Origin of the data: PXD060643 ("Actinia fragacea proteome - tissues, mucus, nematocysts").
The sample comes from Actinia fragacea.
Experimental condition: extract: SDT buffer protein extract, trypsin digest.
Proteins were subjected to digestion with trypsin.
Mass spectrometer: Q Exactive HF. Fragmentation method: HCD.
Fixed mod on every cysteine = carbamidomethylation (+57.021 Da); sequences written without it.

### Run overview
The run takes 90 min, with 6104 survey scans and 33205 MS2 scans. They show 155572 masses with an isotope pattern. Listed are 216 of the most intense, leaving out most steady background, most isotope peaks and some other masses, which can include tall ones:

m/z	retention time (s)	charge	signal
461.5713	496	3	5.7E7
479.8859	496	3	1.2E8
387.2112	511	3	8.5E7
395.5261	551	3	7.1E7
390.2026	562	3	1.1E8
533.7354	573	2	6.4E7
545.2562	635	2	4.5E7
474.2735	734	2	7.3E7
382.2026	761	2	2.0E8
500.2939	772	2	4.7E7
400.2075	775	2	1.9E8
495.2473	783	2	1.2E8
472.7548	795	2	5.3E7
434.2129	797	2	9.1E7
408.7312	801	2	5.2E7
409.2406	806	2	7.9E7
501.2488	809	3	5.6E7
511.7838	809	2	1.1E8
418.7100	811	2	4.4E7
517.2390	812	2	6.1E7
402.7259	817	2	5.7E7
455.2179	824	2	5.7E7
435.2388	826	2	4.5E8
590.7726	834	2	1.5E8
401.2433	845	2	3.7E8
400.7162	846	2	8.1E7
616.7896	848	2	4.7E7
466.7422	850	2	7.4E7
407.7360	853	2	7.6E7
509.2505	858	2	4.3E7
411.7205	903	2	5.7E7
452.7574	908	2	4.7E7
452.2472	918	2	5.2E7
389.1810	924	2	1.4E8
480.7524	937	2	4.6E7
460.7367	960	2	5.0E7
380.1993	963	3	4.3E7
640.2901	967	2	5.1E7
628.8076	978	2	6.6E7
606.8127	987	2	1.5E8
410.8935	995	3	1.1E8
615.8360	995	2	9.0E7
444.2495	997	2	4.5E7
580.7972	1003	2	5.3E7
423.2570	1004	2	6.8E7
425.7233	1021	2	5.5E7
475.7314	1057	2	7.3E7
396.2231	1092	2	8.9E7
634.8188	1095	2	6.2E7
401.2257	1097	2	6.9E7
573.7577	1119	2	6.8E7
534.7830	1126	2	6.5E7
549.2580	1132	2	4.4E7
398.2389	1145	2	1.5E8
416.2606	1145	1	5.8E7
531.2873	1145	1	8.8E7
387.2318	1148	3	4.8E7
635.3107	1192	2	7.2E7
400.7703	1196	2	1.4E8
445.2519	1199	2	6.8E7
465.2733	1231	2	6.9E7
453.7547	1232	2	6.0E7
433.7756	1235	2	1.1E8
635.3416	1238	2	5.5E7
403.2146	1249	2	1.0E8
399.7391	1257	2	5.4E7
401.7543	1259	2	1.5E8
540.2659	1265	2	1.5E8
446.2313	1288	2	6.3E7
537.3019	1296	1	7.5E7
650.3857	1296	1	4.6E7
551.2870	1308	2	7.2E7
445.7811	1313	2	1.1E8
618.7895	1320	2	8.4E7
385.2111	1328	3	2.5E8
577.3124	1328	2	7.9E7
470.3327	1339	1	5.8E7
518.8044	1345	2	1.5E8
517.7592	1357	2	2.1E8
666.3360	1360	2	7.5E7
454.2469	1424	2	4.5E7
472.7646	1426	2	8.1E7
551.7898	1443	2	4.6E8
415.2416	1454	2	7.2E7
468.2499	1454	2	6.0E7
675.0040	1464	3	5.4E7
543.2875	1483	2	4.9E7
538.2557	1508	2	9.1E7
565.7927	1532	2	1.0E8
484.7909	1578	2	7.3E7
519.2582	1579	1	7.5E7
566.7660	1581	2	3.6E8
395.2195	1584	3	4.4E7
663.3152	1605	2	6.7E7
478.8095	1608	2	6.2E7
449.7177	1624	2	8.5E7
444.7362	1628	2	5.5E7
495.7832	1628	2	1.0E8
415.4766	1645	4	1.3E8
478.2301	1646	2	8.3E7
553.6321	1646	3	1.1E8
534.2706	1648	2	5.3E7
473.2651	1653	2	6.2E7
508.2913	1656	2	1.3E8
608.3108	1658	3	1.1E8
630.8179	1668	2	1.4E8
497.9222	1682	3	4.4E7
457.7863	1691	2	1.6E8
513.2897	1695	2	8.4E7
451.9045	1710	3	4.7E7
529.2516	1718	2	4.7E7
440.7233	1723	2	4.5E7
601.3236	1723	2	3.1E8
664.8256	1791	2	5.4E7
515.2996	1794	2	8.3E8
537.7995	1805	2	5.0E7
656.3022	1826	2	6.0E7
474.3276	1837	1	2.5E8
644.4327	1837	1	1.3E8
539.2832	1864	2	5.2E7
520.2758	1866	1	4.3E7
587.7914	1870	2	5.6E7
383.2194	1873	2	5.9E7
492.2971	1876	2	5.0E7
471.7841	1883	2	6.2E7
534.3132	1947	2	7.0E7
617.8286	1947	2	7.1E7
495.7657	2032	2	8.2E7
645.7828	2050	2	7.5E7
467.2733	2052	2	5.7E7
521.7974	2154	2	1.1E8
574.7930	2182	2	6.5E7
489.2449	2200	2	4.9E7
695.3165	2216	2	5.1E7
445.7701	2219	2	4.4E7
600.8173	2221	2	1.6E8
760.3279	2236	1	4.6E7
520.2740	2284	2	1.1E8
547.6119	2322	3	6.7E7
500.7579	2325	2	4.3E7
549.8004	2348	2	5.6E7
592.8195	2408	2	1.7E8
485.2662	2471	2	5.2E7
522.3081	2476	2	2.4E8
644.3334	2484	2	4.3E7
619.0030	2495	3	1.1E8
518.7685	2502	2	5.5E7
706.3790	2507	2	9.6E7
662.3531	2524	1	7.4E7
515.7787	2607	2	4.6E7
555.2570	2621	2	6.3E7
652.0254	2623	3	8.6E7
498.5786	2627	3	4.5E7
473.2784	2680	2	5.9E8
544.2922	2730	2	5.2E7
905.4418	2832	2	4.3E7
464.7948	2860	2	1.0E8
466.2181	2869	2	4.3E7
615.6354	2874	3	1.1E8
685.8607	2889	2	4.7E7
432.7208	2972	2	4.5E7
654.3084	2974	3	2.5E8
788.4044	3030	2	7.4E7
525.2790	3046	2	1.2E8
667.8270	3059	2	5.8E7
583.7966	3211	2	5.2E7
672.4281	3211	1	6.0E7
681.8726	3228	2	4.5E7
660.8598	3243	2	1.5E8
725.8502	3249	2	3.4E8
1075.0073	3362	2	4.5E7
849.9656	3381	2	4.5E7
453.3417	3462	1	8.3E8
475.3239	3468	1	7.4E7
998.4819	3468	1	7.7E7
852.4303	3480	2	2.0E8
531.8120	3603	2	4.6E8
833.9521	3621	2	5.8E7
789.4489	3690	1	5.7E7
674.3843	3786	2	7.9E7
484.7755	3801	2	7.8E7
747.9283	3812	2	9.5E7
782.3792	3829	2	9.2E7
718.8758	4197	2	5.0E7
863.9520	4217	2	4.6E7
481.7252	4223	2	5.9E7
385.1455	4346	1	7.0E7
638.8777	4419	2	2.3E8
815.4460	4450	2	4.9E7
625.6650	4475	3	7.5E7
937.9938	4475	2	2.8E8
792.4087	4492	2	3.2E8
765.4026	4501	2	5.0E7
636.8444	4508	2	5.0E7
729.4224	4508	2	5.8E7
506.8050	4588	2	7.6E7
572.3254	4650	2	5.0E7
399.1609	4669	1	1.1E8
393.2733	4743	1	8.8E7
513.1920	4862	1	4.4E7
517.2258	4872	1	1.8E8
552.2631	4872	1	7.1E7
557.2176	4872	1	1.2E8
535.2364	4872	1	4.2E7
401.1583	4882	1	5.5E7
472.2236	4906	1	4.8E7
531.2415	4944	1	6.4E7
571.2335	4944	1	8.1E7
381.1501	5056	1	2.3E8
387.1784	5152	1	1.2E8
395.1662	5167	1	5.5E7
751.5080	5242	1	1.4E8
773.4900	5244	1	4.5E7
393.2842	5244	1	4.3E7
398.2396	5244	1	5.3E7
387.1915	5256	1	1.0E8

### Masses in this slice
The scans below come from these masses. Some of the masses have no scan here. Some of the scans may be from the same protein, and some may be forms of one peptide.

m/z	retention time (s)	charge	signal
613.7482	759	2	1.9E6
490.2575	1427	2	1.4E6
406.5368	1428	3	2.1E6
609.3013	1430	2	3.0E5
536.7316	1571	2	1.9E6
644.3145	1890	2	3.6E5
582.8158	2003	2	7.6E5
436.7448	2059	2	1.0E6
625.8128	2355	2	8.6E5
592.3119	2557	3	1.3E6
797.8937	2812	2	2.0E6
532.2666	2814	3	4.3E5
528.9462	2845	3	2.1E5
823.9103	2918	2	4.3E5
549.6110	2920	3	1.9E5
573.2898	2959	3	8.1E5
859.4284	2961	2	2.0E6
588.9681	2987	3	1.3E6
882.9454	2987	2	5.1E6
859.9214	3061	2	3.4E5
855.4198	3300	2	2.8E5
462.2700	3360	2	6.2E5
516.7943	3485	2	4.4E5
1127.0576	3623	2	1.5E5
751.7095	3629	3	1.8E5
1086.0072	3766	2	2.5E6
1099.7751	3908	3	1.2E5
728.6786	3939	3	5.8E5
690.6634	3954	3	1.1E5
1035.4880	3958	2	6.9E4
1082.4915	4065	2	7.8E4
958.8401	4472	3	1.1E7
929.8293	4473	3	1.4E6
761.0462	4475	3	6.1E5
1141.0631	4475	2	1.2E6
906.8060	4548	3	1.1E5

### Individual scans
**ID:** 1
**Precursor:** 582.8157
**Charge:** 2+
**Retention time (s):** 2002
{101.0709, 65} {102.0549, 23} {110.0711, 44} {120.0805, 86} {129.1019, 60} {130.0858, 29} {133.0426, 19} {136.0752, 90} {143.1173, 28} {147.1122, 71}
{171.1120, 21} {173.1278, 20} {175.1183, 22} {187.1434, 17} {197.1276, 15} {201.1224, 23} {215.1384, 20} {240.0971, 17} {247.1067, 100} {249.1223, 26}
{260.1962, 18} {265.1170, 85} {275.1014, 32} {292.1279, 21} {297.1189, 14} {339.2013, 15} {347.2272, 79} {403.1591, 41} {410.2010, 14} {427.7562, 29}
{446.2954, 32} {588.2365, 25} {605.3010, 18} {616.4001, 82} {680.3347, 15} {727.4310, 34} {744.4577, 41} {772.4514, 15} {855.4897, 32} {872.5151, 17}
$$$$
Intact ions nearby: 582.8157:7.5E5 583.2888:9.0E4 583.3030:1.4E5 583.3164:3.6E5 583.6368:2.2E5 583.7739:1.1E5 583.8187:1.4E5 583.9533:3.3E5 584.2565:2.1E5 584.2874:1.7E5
Peak assignments: 147.1122 y1 +K, 260.1962 y2 +I, 347.2272 y3 +S, 446.2954 y4 +V, 616.4001 y6 +GL, 744.4577 y7 +Q, 872.5151 y8 +Q, 129.1019 y1-H2O, 130.0858 y1-NH3, 727.4310 y7-NH3, 855.4897 y8-NH3, 427.7562 y8-H2O^2+, 275.1014 b2-H2O, 403.1591 b3-H2O, 588.2365 b5-H2O, 102.0549 a1, 265.1170 a2, 143.1173 internal-GL-CO, 171.1120 internal-GL, 173.1278 internal-SI-CO, 201.1224 internal-SI, 292.1279 internal-YQ, 101.0709 imm(Q), 136.0752 imm(Y)
Possible sequences:
- EYQQGLVSIK - 0.99

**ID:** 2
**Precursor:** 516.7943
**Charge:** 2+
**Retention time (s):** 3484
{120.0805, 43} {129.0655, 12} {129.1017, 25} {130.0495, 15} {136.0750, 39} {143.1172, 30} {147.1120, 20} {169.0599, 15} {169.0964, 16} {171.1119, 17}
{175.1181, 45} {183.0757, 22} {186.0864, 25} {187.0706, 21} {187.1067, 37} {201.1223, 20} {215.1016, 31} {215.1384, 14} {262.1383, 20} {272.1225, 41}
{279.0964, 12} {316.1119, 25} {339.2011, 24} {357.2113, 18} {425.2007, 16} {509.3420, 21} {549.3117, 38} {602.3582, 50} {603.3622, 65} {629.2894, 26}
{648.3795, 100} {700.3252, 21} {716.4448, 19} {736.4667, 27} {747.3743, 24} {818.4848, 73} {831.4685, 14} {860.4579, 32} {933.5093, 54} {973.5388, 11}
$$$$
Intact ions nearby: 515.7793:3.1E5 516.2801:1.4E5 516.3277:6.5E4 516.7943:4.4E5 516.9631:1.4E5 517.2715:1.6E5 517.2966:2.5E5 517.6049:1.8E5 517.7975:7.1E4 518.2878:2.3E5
Peak assignments: 175.1181 y1 +R, 549.3117 y4 +NLF, 648.3795 y5 +V, 818.4848 y7 +GI, 933.5093 y8 +D, 215.1016 b2 +VD, 272.1225 b3 +G, 187.1067 a2, 120.0805 imm(F)
Possible sequences:
- VDGIVNLFR - 0.99

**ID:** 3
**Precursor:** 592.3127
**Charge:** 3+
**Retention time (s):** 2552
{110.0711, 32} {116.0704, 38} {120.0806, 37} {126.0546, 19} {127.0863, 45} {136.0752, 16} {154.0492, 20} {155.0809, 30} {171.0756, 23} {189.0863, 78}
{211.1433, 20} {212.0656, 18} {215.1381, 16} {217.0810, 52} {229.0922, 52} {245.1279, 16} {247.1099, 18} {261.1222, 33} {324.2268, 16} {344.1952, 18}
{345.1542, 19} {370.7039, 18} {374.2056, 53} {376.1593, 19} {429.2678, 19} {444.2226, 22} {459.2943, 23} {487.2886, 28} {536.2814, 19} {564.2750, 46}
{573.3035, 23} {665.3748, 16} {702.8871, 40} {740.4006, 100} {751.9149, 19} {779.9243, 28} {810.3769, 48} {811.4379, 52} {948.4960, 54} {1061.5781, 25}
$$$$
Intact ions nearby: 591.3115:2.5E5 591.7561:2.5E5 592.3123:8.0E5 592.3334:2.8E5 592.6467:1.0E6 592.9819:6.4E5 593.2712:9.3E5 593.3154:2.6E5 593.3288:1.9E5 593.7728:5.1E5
Peak assignments: 740.4006 y7, 370.7039 y7^2+, 811.4379 y8 +A, 948.4960 y9 +H, 1061.5781 y10 +I, 702.8871 y13^2+ +PFV, 779.9243 y15^2+ +GP, 217.0810 b2 +SE, 189.0863 a2, 127.0863 internal-GP-CO, 155.0809 internal-GP, 245.1279 internal-PF, 344.1952 internal-PFV, 665.3748 internal-PFVIHA, 110.0711 imm(H), 120.0806 imm(F)
Possible sequences:
- SEGPPFVIHAPTGPVNR - 0.90

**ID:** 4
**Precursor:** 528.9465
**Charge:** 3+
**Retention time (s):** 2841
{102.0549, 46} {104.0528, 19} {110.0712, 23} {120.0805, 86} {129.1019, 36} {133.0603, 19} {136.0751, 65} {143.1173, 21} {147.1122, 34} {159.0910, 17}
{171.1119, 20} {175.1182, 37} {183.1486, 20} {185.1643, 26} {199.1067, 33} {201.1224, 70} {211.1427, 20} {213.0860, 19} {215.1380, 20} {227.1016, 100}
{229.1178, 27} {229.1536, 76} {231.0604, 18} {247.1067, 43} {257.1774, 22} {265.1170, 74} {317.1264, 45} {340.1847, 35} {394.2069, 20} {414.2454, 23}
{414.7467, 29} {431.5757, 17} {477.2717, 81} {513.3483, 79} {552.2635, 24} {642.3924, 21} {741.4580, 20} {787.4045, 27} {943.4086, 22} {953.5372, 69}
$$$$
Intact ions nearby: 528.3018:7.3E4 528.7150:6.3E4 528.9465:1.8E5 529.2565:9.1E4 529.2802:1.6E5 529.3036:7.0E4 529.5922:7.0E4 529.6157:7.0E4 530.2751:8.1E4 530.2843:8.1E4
Peak assignments: 175.1182 y1 +R, 513.3483 y4 +PLK, 257.1774 y4^2+, 642.3924 y5 +E, 741.4580 y6 +V, 953.5372 y8 +PD, 477.2717 y8^2+, 431.5757 y11^3+ +PEL, 102.0549 a1, 265.1170 a2, 340.1847 internal-PEL, 552.2635 internal-PELPD, 136.0751 imm(Y)
Possible sequences:
- EYPELPDVEPLKR - 0.90

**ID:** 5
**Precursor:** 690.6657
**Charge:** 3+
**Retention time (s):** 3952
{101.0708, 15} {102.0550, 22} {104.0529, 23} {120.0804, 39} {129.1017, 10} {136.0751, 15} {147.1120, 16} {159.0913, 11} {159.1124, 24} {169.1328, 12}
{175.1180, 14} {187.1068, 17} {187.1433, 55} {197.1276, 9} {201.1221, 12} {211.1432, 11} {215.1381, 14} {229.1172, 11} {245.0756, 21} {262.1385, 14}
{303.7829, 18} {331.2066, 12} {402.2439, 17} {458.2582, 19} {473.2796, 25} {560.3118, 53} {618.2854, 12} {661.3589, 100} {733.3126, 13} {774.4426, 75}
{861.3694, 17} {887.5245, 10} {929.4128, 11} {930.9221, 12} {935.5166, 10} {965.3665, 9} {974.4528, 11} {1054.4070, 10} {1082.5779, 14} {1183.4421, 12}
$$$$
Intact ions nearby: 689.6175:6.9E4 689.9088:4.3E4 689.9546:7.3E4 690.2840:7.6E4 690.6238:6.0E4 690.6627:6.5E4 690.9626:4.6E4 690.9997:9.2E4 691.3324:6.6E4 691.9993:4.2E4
Peak assignments: 175.1180 y1 +R, 331.2066 y3 +GV, 402.2439 y4 +A, 473.2796 y5 +A, 560.3118 y6 +S, 661.3589 y7 +T, 774.4426 y8 +I, 887.5245 y9 +I, 187.1068 b2 +SV, 1054.4070 b10, 1183.4421 b11 +E, 159.1124 a2, 187.1433 internal-IT-CO, 197.1276 internal-IT-H2O, 215.1381 internal-IT, 245.0756 internal-DE, 102.0550 imm(E), 136.0751 imm(Y)
Possible sequences:
- SVGSDCYVADEIITSAAGVR - 0.99

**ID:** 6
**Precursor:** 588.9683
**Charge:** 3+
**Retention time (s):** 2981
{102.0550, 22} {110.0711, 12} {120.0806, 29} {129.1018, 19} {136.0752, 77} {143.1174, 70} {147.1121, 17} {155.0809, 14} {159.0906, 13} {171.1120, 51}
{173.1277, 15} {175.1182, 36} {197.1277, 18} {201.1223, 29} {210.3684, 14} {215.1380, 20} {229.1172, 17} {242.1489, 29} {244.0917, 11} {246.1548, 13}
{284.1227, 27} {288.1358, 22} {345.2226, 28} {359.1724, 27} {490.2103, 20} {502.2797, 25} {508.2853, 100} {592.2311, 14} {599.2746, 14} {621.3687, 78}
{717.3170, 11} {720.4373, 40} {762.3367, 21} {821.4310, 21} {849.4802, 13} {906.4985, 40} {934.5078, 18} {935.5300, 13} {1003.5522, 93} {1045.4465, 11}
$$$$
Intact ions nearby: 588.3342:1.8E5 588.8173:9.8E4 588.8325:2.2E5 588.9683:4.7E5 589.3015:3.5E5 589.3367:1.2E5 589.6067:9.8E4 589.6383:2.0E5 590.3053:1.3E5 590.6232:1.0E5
Peak assignments: 175.1182 y1 +R, 246.1548 y2 +A, 345.2226 y3 +V, 508.2853 y4 +Y, 621.3687 y5 +L, 720.4373 y6 +V, 849.4802 y7 +E, 906.4985 y8 +G, 1003.5522 y9 +P, 502.2797 y9^2+, 171.1120 b2 +AV, 242.1489 b3 +A, 599.2746 b7, 762.3367 b8 +Y, 1045.4465 b11 +PGE, 143.1174 a2, 155.0809 internal-PG, 201.1223 internal-EV-CO, 229.1172 internal-EV, 244.0917 internal-EN, 284.1227 internal-PGE, 102.0550 imm(E), 136.0752 imm(Y)
Possible sequences:
- AVAGGENYPGEVLYVAR - 0.99

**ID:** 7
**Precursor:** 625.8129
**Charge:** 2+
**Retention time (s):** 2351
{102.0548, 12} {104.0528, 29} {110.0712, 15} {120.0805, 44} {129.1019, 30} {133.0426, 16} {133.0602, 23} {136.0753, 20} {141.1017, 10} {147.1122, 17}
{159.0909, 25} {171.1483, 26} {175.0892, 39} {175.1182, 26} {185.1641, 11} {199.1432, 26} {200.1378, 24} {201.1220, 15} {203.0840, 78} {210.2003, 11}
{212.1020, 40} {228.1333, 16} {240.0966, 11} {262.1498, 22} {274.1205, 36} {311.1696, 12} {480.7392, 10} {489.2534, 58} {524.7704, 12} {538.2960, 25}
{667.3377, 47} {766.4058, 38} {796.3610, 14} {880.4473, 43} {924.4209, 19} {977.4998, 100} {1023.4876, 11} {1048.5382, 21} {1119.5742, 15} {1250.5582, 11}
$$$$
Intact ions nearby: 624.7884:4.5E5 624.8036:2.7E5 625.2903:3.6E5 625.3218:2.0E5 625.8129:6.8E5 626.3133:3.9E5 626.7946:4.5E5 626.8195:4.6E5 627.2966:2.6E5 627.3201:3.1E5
Peak assignments: 175.1182 y1 +R, 538.2960 y4 +TYV, 667.3377 y5 +E, 766.4058 y6 +V, 880.4473 y7 +N, 977.4998 y8 +P, 489.2534 y8^2+, 1048.5382 y9 +A, 524.7704 y9^2+, 1119.5742 y10 +A, 203.0840 b2 +MA, 274.1205 b3 +A, 480.7392 y8-NH3^2+, 796.3610 b8-H2O, 175.0892 a2, 212.1020 internal-PN, 311.1696 internal-PNV, 102.0548 imm(E), 104.0528 imm(M), 136.0753 imm(Y)
Possible sequences:
- MAAPNVETYVR - 0.99

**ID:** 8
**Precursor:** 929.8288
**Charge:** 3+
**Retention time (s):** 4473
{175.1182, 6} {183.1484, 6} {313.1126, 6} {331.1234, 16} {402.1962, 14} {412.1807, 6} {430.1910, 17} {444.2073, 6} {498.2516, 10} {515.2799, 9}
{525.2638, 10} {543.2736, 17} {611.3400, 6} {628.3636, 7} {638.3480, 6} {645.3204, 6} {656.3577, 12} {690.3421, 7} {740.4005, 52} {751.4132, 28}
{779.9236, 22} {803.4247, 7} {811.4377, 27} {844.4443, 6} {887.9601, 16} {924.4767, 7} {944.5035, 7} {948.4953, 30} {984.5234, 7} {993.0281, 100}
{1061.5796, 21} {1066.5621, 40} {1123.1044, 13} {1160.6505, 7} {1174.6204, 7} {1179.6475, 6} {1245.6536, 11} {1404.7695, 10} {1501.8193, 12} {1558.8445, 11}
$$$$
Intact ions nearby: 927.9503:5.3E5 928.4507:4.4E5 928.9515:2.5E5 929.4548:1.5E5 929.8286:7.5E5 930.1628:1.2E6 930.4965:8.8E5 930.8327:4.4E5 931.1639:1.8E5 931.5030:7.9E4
Compared with scan 3, the neutral mass is about 1012.55 Da heavier. Recurring here: scan 3's y7, y8, y9, y10 and y15^2+.
Peak assignments: 175.1182 y1 +R, 740.4005 y7, 811.4377 y8 +A, 948.4953 y9 +H, 1061.5796 y10 +I, 1160.6505 y11 +V, 1404.7695 y13 +PF, 1501.8193 y14 +P, 751.4132 y14^2+, 1558.8445 y15 +G, 779.9236 y15^2+, 844.4443 y16^2+ +E, 887.9601 y17^2+ +S, 944.5035 y18^2+ +L, 993.0281 y19^2+ +P, 1066.5621 y20^2+ +F, 1123.1044 y21^2+ +L, 1179.6475 y22^2+ +L, 331.1234 b4, 430.1910 b5 +V, 543.2736 b6 +L, 656.3577 b7 +L, 803.4247 b8 +F, 984.5234 y19-NH3^2+, 313.1126 b4-H2O, 412.1807 b5-H2O, 525.2638 b6-H2O, 638.3480 b7-H2O, 402.1962 a5, 515.2799 a6, 628.3636 a7
Possible sequences:
- AGSDVLLFPLSEGPPFVIHAPTGPVNR - 0.99

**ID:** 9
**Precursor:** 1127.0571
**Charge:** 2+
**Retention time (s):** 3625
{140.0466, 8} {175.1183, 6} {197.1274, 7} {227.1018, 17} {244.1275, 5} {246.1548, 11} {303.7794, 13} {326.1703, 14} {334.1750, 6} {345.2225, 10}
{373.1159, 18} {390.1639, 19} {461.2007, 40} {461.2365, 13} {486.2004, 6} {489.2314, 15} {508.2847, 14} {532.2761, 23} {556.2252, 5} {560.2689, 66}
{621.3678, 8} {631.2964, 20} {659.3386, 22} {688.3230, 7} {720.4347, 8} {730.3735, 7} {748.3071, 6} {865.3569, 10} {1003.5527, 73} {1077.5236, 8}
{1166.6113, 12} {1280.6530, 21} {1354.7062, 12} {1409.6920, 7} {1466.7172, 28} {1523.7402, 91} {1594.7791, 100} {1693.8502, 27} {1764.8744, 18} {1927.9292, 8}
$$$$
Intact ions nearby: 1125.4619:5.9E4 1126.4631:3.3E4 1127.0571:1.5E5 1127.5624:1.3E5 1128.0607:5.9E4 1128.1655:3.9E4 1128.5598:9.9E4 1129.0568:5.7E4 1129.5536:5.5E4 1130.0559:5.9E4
Relative to scan 6, this peptide measures about 488.22 Da heavier. Recurring here: that scan's y1, y2, y3, y4, y5, y6 and y9. Moved by the same mass: that scan's b2 to 659.3386 (b6 here), b3 to 730.3735 (b7 here).
Peak assignments: 175.1183 y1 +R, 246.1548 y2 +A, 345.2225 y3 +V, 508.2847 y4 +Y, 621.3678 y5 +L, 720.4347 y6 +V, 1003.5527 y9 +PGE, 1166.6113 y10 +Y, 1280.6530 y11 +N, 1409.6920 y12 +E, 1466.7172 y13 +G, 1523.7402 y14 +G, 1594.7791 y15 +A, 1693.8502 y16 +V, 1764.8744 y17 +A, 1927.9292 y18 +Y, 1077.5236 y20^2+ +PE, 197.1274 b2 +VP, 326.1703 b3 +E, 489.2314 b4 +Y, 560.2689 b5 +A, 659.3386 b6 +V, 730.3735 b7 +A, 461.2365 a4, 532.2761 a5, 227.1018 internal-PE, 334.1750 internal-YAV, 390.1639 internal-PEY, 461.2007 internal-PEYA
Possible sequences:
- VPEYAVAGGENYPGEVLYVAR - 0.99

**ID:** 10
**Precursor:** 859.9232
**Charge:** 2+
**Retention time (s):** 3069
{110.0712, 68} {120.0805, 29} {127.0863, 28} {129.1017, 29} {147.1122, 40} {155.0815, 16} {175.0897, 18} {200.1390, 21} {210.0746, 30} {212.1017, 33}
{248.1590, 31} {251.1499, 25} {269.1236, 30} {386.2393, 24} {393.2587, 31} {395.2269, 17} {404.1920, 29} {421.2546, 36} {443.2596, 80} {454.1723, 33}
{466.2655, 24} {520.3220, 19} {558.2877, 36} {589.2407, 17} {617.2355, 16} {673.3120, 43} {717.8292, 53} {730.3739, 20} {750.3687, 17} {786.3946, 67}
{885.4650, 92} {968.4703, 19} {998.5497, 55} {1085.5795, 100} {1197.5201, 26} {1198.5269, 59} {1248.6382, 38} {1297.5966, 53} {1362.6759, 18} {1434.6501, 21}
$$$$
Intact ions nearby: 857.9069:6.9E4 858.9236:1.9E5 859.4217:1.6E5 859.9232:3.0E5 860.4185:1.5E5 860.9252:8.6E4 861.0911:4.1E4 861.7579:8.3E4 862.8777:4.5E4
Peak assignments: 147.1122 y1 +K, 386.2393 y4 +PAA, 443.2596 y5 +G, 558.2877 y6 +N[+0.9840], 673.3120 y7 +D, 786.3946 y8 +L, 885.4650 y9 +V, 998.5497 y10 +I, 1085.5795 y11 +S, 1248.6382 y12 +Y, 1362.6759 y13 +N, 730.3739 y14^2+ +P, 129.1017 y1-H2O, 200.1390 y2-H2O, 750.3687 y15-NH3^2+, 454.1723 b5-NH3, 617.2355 b6-NH3, 175.0897 a2, 127.0863 internal-GP-CO, 155.0815 internal-GP, 212.1017 internal-PN, 269.1236 internal-GPN
Possible sequences:
- AMGPNYSIVLDN[+0.9840]GPAAK - 0.99

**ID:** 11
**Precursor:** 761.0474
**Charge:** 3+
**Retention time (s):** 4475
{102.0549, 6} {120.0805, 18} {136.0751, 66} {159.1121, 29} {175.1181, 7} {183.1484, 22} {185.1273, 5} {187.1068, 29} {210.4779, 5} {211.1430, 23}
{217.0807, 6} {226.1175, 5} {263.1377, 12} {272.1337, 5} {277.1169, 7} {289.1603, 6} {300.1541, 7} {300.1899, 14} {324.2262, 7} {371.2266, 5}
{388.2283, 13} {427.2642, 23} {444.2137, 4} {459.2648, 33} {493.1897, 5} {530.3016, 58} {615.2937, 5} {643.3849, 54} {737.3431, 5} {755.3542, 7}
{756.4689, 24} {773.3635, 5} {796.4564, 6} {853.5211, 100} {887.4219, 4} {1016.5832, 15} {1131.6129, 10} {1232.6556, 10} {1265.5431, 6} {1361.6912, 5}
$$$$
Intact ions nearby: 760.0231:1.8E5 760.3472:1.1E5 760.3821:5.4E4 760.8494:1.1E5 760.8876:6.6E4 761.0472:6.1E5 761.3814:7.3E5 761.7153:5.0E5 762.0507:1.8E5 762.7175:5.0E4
Peak assignments: 175.1181 y1 +R, 289.1603 y2 +N, 388.2283 y3 +V, 459.2648 y4 +A, 530.3016 y5 +A, 643.3849 y6 +L, 756.4689 y7 +L, 853.5211 y8 +P, 427.2642 y8^2+, 1016.5832 y9 +Y, 1131.6129 y10 +D, 1232.6556 y11 +T, 1361.6912 y12 +E, 187.1068 b2 +SV, 300.1899 b3 +L, 371.2266 b4 +A, 615.2937 b6 +DE, 773.3635 b8 +SA, 1265.5431 b12, 272.1337 y2-NH3, 755.3542 b8-H2O, 159.1121 a2, 183.1484 internal-PL-CO, 185.1273 internal-LA, 211.1430 internal-PL, 217.0807 internal-ES, 277.1169 internal-FE, 300.1541 internal-LAD, 324.2262 internal-PLL, 493.1897 internal-FETD, 102.0549 imm(E), 120.0805 imm(F), 136.0751 imm(Y)
Possible sequences:
- SVLADESAFETDYPLLAAVNR - 0.99

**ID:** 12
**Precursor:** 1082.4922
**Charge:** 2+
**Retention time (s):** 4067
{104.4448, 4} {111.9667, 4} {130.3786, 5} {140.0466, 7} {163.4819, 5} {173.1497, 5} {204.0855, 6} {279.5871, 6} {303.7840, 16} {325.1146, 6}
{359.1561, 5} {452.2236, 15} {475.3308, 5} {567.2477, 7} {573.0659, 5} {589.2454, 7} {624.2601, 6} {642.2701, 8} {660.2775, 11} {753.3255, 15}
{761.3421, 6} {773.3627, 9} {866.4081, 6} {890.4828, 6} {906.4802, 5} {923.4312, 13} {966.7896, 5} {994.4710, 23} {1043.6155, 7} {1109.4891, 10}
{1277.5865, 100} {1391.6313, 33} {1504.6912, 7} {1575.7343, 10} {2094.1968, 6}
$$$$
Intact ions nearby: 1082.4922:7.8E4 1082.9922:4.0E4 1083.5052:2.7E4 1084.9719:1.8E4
Peak assignments: 452.2236 y3 +NYR, 567.2477 y4 +D, 753.3255 y5 +W, 866.4081 y6 +I, 923.4312 y7 +G, 994.4710 y8 +A, 1109.4891 y9 +D, 1277.5865 y11 +PA, 1391.6313 y12 +N, 1504.6912 y13 +L, 1575.7343 y14 +A, 589.2454 b6, 660.2775 b7 +A, 773.3627 b8 +L, 642.2701 b7-H2O
Possible sequences:
- DLSSGEALNPADAGIWDNYR - 0.99

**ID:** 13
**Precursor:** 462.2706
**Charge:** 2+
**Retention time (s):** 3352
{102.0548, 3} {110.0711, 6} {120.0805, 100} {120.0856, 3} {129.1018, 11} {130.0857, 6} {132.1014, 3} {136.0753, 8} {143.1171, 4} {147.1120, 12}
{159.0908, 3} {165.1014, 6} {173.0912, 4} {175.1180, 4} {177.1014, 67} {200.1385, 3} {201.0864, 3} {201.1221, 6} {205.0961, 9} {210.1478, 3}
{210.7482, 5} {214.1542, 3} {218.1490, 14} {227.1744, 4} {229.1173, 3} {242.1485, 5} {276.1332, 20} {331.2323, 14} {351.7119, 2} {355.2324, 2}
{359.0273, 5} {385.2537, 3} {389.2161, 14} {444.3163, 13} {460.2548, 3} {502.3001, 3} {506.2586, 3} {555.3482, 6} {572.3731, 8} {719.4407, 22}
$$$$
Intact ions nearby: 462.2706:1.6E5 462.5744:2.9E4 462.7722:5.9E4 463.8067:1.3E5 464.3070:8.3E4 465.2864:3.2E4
Peak assignments: 147.1120 y1 +K, 218.1490 y2 +A, 331.2323 y3 +L, 444.3163 y4 +I, 572.3731 y5 +Q, 719.4407 y6 +F, 205.0961 b2 +GF, 129.1018 y1-H2O, 130.0857 y1-NH3, 200.1385 y2-H2O, 201.1221 y2-NH3, 555.3482 y5-NH3, 351.7119 y6-NH3^2+, 177.1014 a2, 214.1542 internal-QI-CO, 227.1744 internal-IL, 242.1485 internal-QI, 276.1332 internal-FQ, 355.2324 internal-QIL, 389.2161 internal-FQI, 502.3001 internal-FQIL, 120.0805 imm(F)
Possible sequences:
- GFFQILAK - 0.99

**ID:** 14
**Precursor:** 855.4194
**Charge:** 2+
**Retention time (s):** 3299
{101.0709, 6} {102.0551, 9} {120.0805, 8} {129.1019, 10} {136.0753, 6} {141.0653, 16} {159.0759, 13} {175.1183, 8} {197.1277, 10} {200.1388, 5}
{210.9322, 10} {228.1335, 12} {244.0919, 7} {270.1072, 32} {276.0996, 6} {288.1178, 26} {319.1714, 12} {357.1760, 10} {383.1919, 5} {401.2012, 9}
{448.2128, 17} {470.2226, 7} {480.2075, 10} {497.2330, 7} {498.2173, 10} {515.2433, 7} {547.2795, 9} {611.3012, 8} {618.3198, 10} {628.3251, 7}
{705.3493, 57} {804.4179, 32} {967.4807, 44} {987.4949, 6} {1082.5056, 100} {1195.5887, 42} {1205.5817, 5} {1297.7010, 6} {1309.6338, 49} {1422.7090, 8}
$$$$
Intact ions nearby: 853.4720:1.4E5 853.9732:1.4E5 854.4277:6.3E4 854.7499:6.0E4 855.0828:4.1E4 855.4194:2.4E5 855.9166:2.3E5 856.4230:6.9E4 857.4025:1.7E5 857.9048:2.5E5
Peak assignments: 175.1183 y1 +R, 319.1714 y3 +SG, 448.2128 y4 +E, 547.2795 y5 +V, 618.3198 y6 +A, 705.3493 y7 +S, 804.4179 y8 +V, 967.4807 y9 +Y, 1082.5056 y10 +D, 1195.5887 y11 +I, 1309.6338 y12 +N, 1422.7090 y13 +L, 159.0759 b2 +GT, 288.1178 b3 +E, 401.2012 b4 +L, 515.2433 b5 +N, 628.3251 b6 +I, 141.0653 b2-H2O, 270.1072 b3-H2O, 383.1919 b4-H2O, 497.2330 b5-H2O, 498.2173 b5-NH3, 611.3012 b6-NH3, 200.1388 internal-LN-CO, 228.1335 internal-LN, 357.1760 internal-ELN, 102.0551 imm(E), 136.0753 imm(Y)
Possible sequences:
- GTELNIDYVSAVESGR - 0.99

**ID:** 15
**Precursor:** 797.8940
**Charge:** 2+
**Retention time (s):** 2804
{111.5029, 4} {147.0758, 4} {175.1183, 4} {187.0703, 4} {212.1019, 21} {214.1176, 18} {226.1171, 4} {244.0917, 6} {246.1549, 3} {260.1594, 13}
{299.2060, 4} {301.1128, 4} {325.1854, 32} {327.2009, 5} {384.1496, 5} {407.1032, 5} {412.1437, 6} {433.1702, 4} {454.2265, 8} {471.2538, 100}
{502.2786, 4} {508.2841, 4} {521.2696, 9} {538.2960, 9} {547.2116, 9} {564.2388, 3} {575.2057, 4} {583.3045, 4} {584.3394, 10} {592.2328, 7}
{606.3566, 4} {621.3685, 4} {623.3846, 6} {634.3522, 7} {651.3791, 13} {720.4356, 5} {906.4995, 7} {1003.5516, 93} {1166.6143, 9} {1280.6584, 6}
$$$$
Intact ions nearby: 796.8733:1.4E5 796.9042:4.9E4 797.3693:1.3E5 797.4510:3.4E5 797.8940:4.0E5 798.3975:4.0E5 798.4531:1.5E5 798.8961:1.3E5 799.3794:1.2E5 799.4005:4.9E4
Relative to scan 6, this peptide measures about 170.11 Da lighter. Shared peaks include scan 6's y1, y2, y4, y5, y6, y8, y9 and y9^2+. Moved by the same mass: that scan's b8 to 592.2328 (b6 here).
Peak assignments: 175.1183 y1 +R, 246.1549 y2 +A, 508.2841 y4 +YV, 621.3685 y5 +L, 720.4356 y6 +V, 906.4995 y8 +GE, 1003.5516 y9 +P, 502.2786 y9^2+, 1166.6143 y10 +Y, 1280.6584 y11 +N, 592.2328 b6, 412.1437 b5-NH3, 575.2057 b6-NH3, 564.2388 a6, 244.0917 internal-GGE, 301.1128 internal-GEN
Possible sequences:
- AGGENYPGEVLYVAR - 0.99

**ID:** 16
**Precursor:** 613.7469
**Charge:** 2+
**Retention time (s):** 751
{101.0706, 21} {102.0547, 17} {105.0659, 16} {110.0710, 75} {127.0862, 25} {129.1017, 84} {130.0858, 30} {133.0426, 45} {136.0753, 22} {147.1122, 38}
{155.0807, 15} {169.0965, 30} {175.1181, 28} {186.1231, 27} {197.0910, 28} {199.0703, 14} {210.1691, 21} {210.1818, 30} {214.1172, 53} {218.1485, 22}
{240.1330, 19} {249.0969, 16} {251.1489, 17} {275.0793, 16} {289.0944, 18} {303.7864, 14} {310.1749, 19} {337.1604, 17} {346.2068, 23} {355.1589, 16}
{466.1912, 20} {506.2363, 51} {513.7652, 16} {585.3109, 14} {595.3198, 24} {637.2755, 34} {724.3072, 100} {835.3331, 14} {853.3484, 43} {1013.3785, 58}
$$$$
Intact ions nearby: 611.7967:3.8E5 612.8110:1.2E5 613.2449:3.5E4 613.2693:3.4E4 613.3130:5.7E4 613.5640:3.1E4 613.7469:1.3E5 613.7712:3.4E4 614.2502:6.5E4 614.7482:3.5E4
Peak assignments: 147.1122 y1 +K, 218.1485 y2 +A, 346.2068 y3 +Q, 506.2363 y4 +C, 637.2755 y5 +M, 724.3072 y6 +S, 853.3484 y7 +E, 1013.3785 y8 +C, 214.1172 b2 +VN, 129.1017 y1-H2O, 130.0858 y1-NH3, 835.3331 y7-H2O, 197.0910 b2-NH3, 186.1231 a2, 275.0793 internal-NC, 289.0944 internal-CQ, 101.0706 imm(Q), 102.0547 imm(E), 133.0426 imm(C(cam))
Possible sequences:
- VNCESMCQAK - 0.99

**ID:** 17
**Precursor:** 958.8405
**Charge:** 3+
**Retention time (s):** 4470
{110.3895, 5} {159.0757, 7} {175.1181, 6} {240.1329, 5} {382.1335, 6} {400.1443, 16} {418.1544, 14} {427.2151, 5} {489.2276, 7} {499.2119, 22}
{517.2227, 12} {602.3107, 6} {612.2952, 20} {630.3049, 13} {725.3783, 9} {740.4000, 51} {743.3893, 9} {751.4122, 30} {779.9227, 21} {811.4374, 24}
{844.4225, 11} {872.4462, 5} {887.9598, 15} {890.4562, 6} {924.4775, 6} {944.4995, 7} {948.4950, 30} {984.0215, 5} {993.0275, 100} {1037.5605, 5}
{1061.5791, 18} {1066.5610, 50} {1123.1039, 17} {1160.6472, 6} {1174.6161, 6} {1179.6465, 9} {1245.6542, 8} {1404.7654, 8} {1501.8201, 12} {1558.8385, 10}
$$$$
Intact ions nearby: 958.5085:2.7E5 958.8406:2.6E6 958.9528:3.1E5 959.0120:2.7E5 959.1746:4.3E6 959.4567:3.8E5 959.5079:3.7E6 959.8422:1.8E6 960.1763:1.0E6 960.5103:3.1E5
Relative to scan 8, this peptide measures about 87.04 Da heavier. The two peak together, so the shorter may have broken off the longer in the ion source. Shared peaks include scan 8's y15, y15^2+, y17^2+, y18^2+, y19^2+, y20^2+, y21^2+ and y22^2+. Shifted by that mass: scan 8's b4 to 418.1544 (b5 here), b5 to 517.2227 (b6 here), b6 to 630.3049 (b7 here), b7 to 743.3893 (b8 here), b8 to 890.4562 (b9 here).
Peak assignments: 175.1181 y1 +R, 740.4000 y7, 811.4374 y8 +A, 948.4950 y9 +H, 1061.5791 y10 +I, 1160.6472 y11 +V, 1404.7654 y13 +PF, 1501.8201 y14 +P, 751.4122 y14^2+, 1558.8385 y15 +G, 779.9227 y15^2+, 887.9598 y17^2+ +SE, 944.4995 y18^2+ +L, 993.0275 y19^2+ +P, 1066.5610 y20^2+ +F, 1123.1039 y21^2+ +L, 1179.6465 y22^2+ +L, 159.0757 b2 +SA, 418.1544 b5 +GSD, 517.2227 b6 +V, 630.3049 b7 +L, 743.3893 b8 +L, 890.4562 b9 +F, 984.0215 y19-H2O^2+, 400.1443 b5-H2O, 499.2119 b6-H2O, 612.2952 b7-H2O, 725.3783 b8-H2O, 872.4462 b9-H2O, 489.2276 a6, 602.3107 a7, 427.2151 internal-PLSE
Possible sequences:
- SAGSDVLLFPLSEGPPFVIHAPTGPVNR - 0.99

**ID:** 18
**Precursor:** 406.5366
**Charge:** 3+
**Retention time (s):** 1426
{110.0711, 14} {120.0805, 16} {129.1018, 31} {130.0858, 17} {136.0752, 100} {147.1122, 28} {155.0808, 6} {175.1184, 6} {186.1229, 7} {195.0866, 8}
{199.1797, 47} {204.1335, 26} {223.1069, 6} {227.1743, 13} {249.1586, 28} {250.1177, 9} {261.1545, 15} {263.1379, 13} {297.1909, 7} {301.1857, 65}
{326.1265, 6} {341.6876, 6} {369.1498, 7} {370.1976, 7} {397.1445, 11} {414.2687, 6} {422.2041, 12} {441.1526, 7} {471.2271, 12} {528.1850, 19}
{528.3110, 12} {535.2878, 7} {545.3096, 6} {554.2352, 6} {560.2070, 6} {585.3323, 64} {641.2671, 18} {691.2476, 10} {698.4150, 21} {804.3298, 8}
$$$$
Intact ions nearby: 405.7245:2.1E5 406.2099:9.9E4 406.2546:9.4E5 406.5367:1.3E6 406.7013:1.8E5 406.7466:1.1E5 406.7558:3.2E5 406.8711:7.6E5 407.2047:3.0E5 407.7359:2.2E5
Peak assignments: 147.1122 y1 +K, 204.1335 y2 +G, 301.1857 y3 +P, 414.2687 y4 +I, 545.3096 y5 +M, 341.6876 y6^2+ +H, 370.1976 y7^2+ +G, 471.2271 y9^2+ +SD, 804.3298 b7, 129.1018 y1-H2O, 130.0858 y1-NH3, 186.1229 y2-H2O, 249.1586 a2, 155.0808 internal-PG, 195.0866 internal-GH, 326.1265 internal-GHM, 397.1445 internal-SDGH, 441.1526 internal-DGHM, 110.0711 imm(H), 136.0752 imm(Y)
Possible sequences:
- LYSDGHMIPGK - 0.99

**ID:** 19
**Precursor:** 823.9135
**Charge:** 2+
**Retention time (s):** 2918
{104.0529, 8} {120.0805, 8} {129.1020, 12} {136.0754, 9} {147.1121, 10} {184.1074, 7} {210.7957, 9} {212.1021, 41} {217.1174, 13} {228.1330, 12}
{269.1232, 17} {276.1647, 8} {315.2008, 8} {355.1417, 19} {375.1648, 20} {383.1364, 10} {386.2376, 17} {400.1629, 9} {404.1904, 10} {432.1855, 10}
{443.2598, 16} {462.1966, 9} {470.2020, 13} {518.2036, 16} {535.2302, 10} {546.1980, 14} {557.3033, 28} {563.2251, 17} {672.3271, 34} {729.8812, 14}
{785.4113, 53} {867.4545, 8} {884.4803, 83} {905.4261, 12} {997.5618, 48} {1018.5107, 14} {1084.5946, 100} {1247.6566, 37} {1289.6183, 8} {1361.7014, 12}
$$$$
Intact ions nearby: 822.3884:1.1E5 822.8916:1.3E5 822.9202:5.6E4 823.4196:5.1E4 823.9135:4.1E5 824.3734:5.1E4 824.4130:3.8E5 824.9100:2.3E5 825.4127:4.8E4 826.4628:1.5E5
Relative to scan 10, the neutral mass is about 72.02 Da lighter. The peaks in common include scan 10's y1, y4 and y5.
Peak assignments: 147.1121 y1 +K, 386.2376 y4 +PAA, 443.2598 y5 +G, 557.3033 y6 +N, 672.3271 y7 +D, 785.4113 y8 +L, 884.4803 y9 +V, 997.5618 y10 +I, 1084.5946 y11 +S, 1247.6566 y12 +Y, 1361.7014 y13 +N, 729.8812 y14^2+ +P, 400.1629 b4, 563.2251 b5 +Y, 129.1020 y1-H2O, 867.4545 y9-NH3, 383.1364 b4-NH3, 546.1980 b5-NH3, 535.2302 a5, 184.1074 internal-PN-CO, 212.1021 internal-PN, 269.1232 internal-GPN, 375.1648 internal-PNY, 432.1855 internal-GPNY, 462.1966 internal-PNYS, 104.0529 imm(M), 136.0754 imm(Y)
Possible sequences:
- MGPNYSIVLDNGPAAK - 0.99

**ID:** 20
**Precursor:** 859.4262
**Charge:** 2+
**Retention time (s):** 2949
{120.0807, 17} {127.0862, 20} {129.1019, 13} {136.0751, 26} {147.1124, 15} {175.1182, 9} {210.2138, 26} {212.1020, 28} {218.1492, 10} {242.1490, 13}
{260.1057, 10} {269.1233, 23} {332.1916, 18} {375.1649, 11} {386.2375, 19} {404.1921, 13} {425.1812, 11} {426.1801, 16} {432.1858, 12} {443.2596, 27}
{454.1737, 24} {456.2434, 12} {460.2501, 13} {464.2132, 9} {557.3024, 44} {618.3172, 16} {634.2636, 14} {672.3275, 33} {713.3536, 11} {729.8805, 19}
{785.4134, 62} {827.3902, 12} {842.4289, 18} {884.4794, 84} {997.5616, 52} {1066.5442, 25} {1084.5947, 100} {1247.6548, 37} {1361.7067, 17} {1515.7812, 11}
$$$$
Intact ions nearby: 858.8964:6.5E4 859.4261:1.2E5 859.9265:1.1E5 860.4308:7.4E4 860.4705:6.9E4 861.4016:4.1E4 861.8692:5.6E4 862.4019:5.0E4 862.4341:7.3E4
Against scan 10, the neutral mass is about 0.99 Da lighter. Shared peaks include scan 10's y1, y4 and y5. Moved by the same mass: that scan's y6 to 557.3024, y7 to 672.3275, y8 to 785.4134, y9 to 884.4794, y10 to 997.5616.
Peak assignments: 147.1124 y1 +K, 218.1492 y2 +A, 386.2375 y4 +PA, 443.2596 y5 +G, 557.3024 y6 +N, 672.3275 y7 +D, 785.4134 y8 +L, 884.4794 y9 +V, 997.5616 y10 +I, 1084.5947 y11 +S, 1247.6548 y12 +Y, 1361.7067 y13 +N, 729.8805 y14^2+ +P, 1515.7812 y15 +G, 260.1057 b3 +AMG, 634.2636 b6 +PNY, 129.1019 y1-H2O, 454.1737 b5-NH3, 212.1020 internal-PN, 269.1233 internal-GPN, 375.1649 internal-PNY, 432.1858 internal-GPNY, 136.0751 imm(Y)
Possible sequences:
- AMGPNYSIVLDNGPAAK - 0.99

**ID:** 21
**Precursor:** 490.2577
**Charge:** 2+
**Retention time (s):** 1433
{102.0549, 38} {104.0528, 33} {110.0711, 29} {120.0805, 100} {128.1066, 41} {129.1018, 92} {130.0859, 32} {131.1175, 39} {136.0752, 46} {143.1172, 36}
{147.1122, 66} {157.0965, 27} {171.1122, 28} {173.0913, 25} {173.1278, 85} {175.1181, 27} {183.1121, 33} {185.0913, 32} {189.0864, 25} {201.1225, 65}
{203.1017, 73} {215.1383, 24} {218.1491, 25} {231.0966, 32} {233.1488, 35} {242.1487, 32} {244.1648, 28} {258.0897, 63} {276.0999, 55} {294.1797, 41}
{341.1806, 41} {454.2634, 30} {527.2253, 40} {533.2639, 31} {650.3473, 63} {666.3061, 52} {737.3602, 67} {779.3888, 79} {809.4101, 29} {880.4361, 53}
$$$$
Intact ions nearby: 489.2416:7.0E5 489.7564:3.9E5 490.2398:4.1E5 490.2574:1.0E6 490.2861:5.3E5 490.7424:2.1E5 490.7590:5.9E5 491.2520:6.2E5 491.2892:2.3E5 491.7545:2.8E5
Peak assignments: 147.1122 y1 +K, 218.1491 y2 +A, 650.3473 y6, 779.3888 y7 +E, 880.4361 y8 +T, 201.1225 b2 +VT, 129.1018 y1-H2O, 130.0859 y1-NH3, 183.1121 b2-H2O, 173.1278 a2, 102.0549 imm(E), 120.0805 imm(F)
Possible sequences:
- VTEGFEVAK - 0.99

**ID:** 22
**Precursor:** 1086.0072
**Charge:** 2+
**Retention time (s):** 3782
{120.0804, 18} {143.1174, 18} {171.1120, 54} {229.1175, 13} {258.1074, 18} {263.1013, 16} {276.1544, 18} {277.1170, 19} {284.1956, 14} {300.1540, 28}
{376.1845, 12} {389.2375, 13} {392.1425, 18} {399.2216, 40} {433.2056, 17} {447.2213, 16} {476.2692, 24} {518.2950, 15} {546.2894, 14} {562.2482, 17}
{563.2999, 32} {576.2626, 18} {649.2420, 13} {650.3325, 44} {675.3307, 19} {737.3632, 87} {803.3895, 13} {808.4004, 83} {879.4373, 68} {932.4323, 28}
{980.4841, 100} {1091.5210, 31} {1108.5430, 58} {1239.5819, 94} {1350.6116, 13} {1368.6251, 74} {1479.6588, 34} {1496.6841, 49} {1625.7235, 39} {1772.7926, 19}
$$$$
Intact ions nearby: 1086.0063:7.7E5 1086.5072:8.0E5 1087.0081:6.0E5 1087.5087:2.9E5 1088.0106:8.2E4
Peak assignments: no assignments
Possible sequences: none found

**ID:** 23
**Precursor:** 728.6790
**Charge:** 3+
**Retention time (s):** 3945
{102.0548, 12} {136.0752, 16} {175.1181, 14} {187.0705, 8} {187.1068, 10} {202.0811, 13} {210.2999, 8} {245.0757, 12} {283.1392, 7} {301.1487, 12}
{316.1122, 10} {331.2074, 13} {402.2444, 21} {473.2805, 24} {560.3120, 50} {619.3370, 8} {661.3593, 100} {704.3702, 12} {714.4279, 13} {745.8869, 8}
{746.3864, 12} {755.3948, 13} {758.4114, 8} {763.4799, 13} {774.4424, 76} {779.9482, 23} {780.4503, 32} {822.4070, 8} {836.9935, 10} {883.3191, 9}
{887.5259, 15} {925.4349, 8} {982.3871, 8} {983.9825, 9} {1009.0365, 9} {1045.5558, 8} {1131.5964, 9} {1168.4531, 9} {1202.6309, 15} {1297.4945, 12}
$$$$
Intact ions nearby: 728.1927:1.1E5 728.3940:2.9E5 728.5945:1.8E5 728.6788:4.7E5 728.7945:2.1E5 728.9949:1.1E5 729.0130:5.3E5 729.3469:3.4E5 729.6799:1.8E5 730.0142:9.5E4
Against scan 5, this peptide measures about 114.04 Da heavier. Recurring here: scan 5's y1, y3, y4, y5, y6, y7, y8 and y9. Moved by the same mass: that scan's b2 to 301.1487 (b3 here), b10 to 1168.4531 (b11 here), b11 to 1297.4945 (b12 here).
Peak assignments: 175.1181 y1 +R, 331.2074 y3 +GV, 402.2444 y4 +A, 473.2805 y5 +A, 560.3120 y6 +S, 661.3593 y7 +T, 774.4424 y8 +I, 887.5259 y9 +I, 1131.5964 y11 +DE, 1202.6309 y12 +A, 202.0811 b2 +NS, 301.1487 b3 +V, 883.3191 b8, 982.3871 b9 +V, 1168.4531 b11 +AD, 1297.4945 b12 +E, 283.1392 b3-H2O, 187.0705 internal-AD, 187.1068 internal-SV, 245.0757 internal-DE, 316.1122 internal-ADE, 102.0548 imm(E), 136.0752 imm(Y)
Possible sequences:
- NSVGSDCYVADEIITSAAGVR - 0.99

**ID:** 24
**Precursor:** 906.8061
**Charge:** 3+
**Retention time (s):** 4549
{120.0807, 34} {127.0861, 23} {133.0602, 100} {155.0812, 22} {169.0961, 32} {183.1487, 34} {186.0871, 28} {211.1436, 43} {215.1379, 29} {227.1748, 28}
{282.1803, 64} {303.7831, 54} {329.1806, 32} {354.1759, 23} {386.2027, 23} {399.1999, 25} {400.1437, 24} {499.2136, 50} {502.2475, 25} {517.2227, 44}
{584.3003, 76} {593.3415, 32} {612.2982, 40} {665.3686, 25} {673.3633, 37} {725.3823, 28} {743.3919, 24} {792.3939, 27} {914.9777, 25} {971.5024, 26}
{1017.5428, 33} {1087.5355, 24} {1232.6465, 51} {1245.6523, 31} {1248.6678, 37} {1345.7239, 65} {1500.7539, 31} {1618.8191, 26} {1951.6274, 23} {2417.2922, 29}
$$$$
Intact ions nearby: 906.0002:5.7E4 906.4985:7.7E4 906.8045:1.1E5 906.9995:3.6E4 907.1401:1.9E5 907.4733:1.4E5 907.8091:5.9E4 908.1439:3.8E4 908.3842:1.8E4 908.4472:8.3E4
Relative to scan 17, this peptide measures about 156.10 Da lighter. Recurring here: that scan's b6 and b8. Shifted by that mass, divided by the ion's charge: that scan's y7 to 584.3003 (y6 here), y9 to 792.3939 (y8 here), y13 to 1248.6678 (y12 here), y14 to 1345.7239 (y13 here), y14^2+ to 673.3633 (y13^2+ here).
Peak assignments: 133.0602 y1 +N, 329.1806 y3 +PV, 386.2027 y4 +G, 584.3003 y6 +PT, 792.3939 y8 +HA, 1248.6678 y12, 1345.7239 y13 +P, 673.3633 y13^2+, 1618.8191 y16 +SEG, 914.9777 y18^2+ +PL, 517.2227 b6, 743.3919 b8 +LL, 400.1437 b5-H2O, 499.2136 b6-H2O, 612.2982 b7-H2O, 725.3823 b8-H2O, 127.0861 internal-GP-CO, 155.0812 internal-GP, 169.0961 internal-AP, 183.1487 internal-PL-CO, 211.1436 internal-PL, 227.1748 internal-LL, 399.1999 internal-GPPF, 120.0807 imm(F)
Possible sequences:
- SAGSDVLLFPLSEGPPFVIHAPTGPVN - 0.90

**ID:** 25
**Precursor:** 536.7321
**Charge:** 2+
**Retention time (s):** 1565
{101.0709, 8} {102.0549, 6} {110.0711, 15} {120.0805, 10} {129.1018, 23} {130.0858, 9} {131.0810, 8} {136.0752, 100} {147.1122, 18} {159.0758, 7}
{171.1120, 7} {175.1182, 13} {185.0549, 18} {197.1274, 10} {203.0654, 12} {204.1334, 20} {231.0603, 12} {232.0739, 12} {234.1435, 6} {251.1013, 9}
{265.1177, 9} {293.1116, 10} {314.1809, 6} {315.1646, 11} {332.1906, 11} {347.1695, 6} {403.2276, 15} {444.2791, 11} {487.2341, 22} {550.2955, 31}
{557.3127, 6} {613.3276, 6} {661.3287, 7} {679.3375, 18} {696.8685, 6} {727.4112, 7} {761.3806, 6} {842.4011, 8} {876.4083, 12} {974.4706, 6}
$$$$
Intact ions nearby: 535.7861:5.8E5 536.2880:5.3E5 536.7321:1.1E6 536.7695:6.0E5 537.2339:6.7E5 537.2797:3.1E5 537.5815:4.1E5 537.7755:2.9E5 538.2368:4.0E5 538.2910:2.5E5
Peak assignments: 147.1122 y1 +K, 204.1334 y2 +G, 332.1906 y3 +Q, 403.2276 y4 +A, 550.2955 y5 +F, 679.3375 y6 +E, 842.4011 y7 +Y, 231.0603 b2 +DD, 129.1018 y1-H2O, 130.0858 y1-NH3, 314.1809 y3-H2O, 315.1646 y3-NH3, 661.3287 y6-H2O, 203.0654 a2, 265.1177 internal-YE-CO, 293.1116 internal-YE, 347.1695 internal-FAQ, 101.0709 imm(Q), 102.0549 imm(E), 120.0805 imm(F), 136.0752 imm(Y)
Possible sequences:
- DDYEFAQGK - 0.99

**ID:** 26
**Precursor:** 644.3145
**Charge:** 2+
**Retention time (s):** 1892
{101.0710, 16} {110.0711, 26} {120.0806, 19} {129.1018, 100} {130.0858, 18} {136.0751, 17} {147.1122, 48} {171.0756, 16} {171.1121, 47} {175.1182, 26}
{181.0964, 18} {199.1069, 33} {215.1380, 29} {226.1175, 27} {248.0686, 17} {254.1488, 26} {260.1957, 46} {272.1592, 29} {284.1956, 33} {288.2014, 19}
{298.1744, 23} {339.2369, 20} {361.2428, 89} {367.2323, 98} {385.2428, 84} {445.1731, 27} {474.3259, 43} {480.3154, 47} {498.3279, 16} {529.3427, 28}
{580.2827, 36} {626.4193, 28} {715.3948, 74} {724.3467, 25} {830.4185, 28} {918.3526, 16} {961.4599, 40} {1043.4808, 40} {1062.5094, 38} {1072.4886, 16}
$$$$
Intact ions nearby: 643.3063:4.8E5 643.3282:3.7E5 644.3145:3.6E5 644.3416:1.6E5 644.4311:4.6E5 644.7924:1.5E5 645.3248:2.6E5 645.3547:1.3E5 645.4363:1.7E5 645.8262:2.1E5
Peak assignments: 147.1122 y1 +K, 715.3948 y7, 830.4185 y8 +D, 961.4599 y9 +M, 1062.5094 y10 +T, 580.2827 y11^2+ +P, 226.1175 b3 +GAP, 129.1018 y1-H2O, 130.0858 y1-NH3, 101.0710 a2, 445.1731 internal-PTMD
Possible sequences:
- GAPTMDPDIAATK - 0.99

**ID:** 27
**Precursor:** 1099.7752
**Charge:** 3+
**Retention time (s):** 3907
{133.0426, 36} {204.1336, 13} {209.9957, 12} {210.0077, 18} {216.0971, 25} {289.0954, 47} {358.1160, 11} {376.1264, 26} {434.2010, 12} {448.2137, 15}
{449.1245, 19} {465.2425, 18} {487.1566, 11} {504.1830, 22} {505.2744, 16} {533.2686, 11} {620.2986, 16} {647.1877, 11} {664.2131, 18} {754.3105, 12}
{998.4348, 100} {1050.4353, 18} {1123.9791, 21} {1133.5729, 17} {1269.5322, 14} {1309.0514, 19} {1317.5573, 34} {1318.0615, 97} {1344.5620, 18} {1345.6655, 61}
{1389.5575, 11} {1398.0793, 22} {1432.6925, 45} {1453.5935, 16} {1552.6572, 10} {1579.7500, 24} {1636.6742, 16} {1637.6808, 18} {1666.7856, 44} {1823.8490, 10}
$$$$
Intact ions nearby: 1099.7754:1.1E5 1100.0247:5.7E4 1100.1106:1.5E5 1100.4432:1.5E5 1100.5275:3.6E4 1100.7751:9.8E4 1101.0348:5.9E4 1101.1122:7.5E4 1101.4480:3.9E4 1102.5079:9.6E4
Peak assignments: 204.1336 y2 +GK, 465.2425 y4 +NF, 754.3105 y6 +CE, 998.4348 y8 +PF, 1344.5620 y11 +SCV, 1552.6572 y13 +HA, 1317.5573 y23^2+, 216.0971 b2 +NT, 376.1264 b3 +C, 504.1830 b4 +Q, 664.2131 b5 +C, 448.2137 y4-NH3, 1309.0514 y23-NH3^2+, 358.1160 b3-H2O, 487.1566 b4-NH3, 647.1877 b5-NH3, 449.1245 internal-CQC, 133.0426 imm(C(cam)), 1318.0615 y23^2+ iso1
Possible sequences:
- NTCQCPSGFFGSLCEHASCVPFCENFGK - 0.90

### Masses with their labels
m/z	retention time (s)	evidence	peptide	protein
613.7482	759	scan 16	VNCESMCQAK	Mucin-5AC-like (A0A6P8HLS4)
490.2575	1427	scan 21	VTEGFEVAK	T-complex protein 1 subunit zeta-like (A0A6P8HKX7)
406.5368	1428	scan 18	LYSDGHMIPGK	Natterin-4-like (A0A6P8IY19)
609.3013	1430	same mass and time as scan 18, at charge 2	LYSDGHMIPGK	Natterin-4-like (A0A6P8IY19)
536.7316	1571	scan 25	DDYEFAQGK	Aminopeptidase W07G4.4 (A0A6P8IMG4)
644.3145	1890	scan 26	GAPTMDPDIAATK	Dynein regulatory complex protein 11-like (A0A6P8IVA5)
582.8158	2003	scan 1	EYQQGLVSIK	Dynein regulatory complex protein 11-like (A0A6P8IVA5)
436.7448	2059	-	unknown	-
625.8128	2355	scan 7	MAAPNVETYVR	Aminopeptidase W07G4.4 (A0A6P8IMG4)
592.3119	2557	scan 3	SEGPPFVIHAPTGPVNR	Aminopeptidase W07G4.4 (A0A6P8IMG4)
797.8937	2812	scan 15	AGGENYPGEVLYVAR	Natterin-4-like (A0A6P8IY19)
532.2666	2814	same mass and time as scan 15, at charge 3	AGGENYPGEVLYVAR	Natterin-4-like (A0A6P8IY19)
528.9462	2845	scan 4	EYPELPDVEPLKR	Natterin-4-like (A0A6P8IY19)
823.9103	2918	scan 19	MGPNYSIVLDNGPAAK	Aminopeptidase W07G4.4 (A0A6P8IMG4)
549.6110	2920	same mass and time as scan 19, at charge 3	MGPNYSIVLDNGPAAK	Aminopeptidase W07G4.4 (A0A6P8IMG4)
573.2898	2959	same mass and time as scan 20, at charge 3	AMGPNYSIVLDNGPAAK	Aminopeptidase W07G4.4 (A0A6P8IMG4)
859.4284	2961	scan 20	AMGPNYSIVLDNGPAAK	Aminopeptidase W07G4.4 (A0A6P8IMG4)
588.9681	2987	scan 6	AVAGGENYPGEVLYVAR	Natterin-4-like (A0A6P8IY19)
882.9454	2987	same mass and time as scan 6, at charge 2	AVAGGENYPGEVLYVAR	Natterin-4-like (A0A6P8IY19)
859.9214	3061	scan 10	AMGPNYSIVLDN[+0.9840]GPAAK	Aminopeptidase W07G4.4 (A0A6P8IMG4)
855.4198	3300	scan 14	GTELNIDYVSAVESGR	Aminopeptidase W07G4.4 (A0A6P8IMG4)
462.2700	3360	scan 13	GFFQILAK	Aminopeptidase W07G4.4 (A0A6P8IMG4)
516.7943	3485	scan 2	VDGIVNLFR	T-complex protein 11-like protein 1 (A0A6P8IUB7)
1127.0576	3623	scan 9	VPEYAVAGGENYPGEVLYVAR	Natterin-4-like (A0A6P8IY19)
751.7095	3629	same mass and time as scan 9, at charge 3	VPEYAVAGGENYPGEVLYVAR	Natterin-4-like (A0A6P8IY19)
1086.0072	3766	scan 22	unknown	-
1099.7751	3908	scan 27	NTCQCPSGFFGSLCEHASCVPFCENFGK	Mucin-5AC-like (A0A6P8HLS4)
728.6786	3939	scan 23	NSVGSDCYVADEIITSAAGVR	Aminopeptidase W07G4.4 (A0A6P8IMG4)
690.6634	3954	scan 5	SVGSDCYVADEIITSAAGVR	Aminopeptidase W07G4.4 (A0A6P8IMG4)
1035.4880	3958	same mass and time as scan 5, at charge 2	SVGSDCYVADEIITSAAGVR	Aminopeptidase W07G4.4 (A0A6P8IMG4)
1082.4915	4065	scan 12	DLSSGEALNPADAGIWDNYR	T-complex protein 1 subunit zeta-like (A0A6P8HKX7)
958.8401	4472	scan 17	SAGSDVLLFPLSEGPPFVIHAPTGPVNR	Aminopeptidase W07G4.4 (A0A6P8IMG4)
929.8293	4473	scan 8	AGSDVLLFPLSEGPPFVIHAPTGPVNR	Aminopeptidase W07G4.4 (A0A6P8IMG4)
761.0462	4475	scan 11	SVLADESAFETDYPLLAAVNR	Aminopeptidase W07G4.4 (A0A6P8IMG4)
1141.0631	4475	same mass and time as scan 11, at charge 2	SVLADESAFETDYPLLAAVNR	Aminopeptidase W07G4.4 (A0A6P8IMG4)
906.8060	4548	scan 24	SAGSDVLLFPLSEGPPFVIHAPTGPVN	Aminopeptidase W07G4.4 (A0A6P8IMG4)

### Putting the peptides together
- Scans 1 and 26: 2 peptides of Dynein regulatory complex protein 11-like (LOC116305454, A0A6P8IVA5, Actinia tenebrosa). These scans cover residues 202-214 and 274-283 of its 848 residues.
- Scans 3, 5, 7, 8, 10, 11, 13, 14, 17, 19, 20, 23, 24 and 25: 13 peptides of Aminopeptidase W07G4.4 (LOC116302420, A0A6P8IMG4, Actinia tenebrosa). These scans cover residues 55-82, 160-175, 189-199, 210-230, 294-301, 318-338, 384-400 and 426-434 of its 514 residues.
- Scans 4, 6, 9, 15 and 18: 5 peptides of Natterin-4-like (LOC116306141, A0A6P8IY19, Actinia tenebrosa). These scans cover residues 37-57, 133-143 and 185-197 of its 204 residues.
- Scans 12 and 21: 2 peptides of T-complex protein 1 subunit zeta-like (LOC116290380, A0A6P8HKX7, Actinia tenebrosa). These scans cover residues 119-127 and 480-499 of its 531 residues.
- Scans 16 and 27: 2 peptides of Mucin-5AC-like (LOC116293413, A0A6P8HLS4, Actinia tenebrosa). These scans cover residues 302-329 and 1296-1305 of its 1848 residues.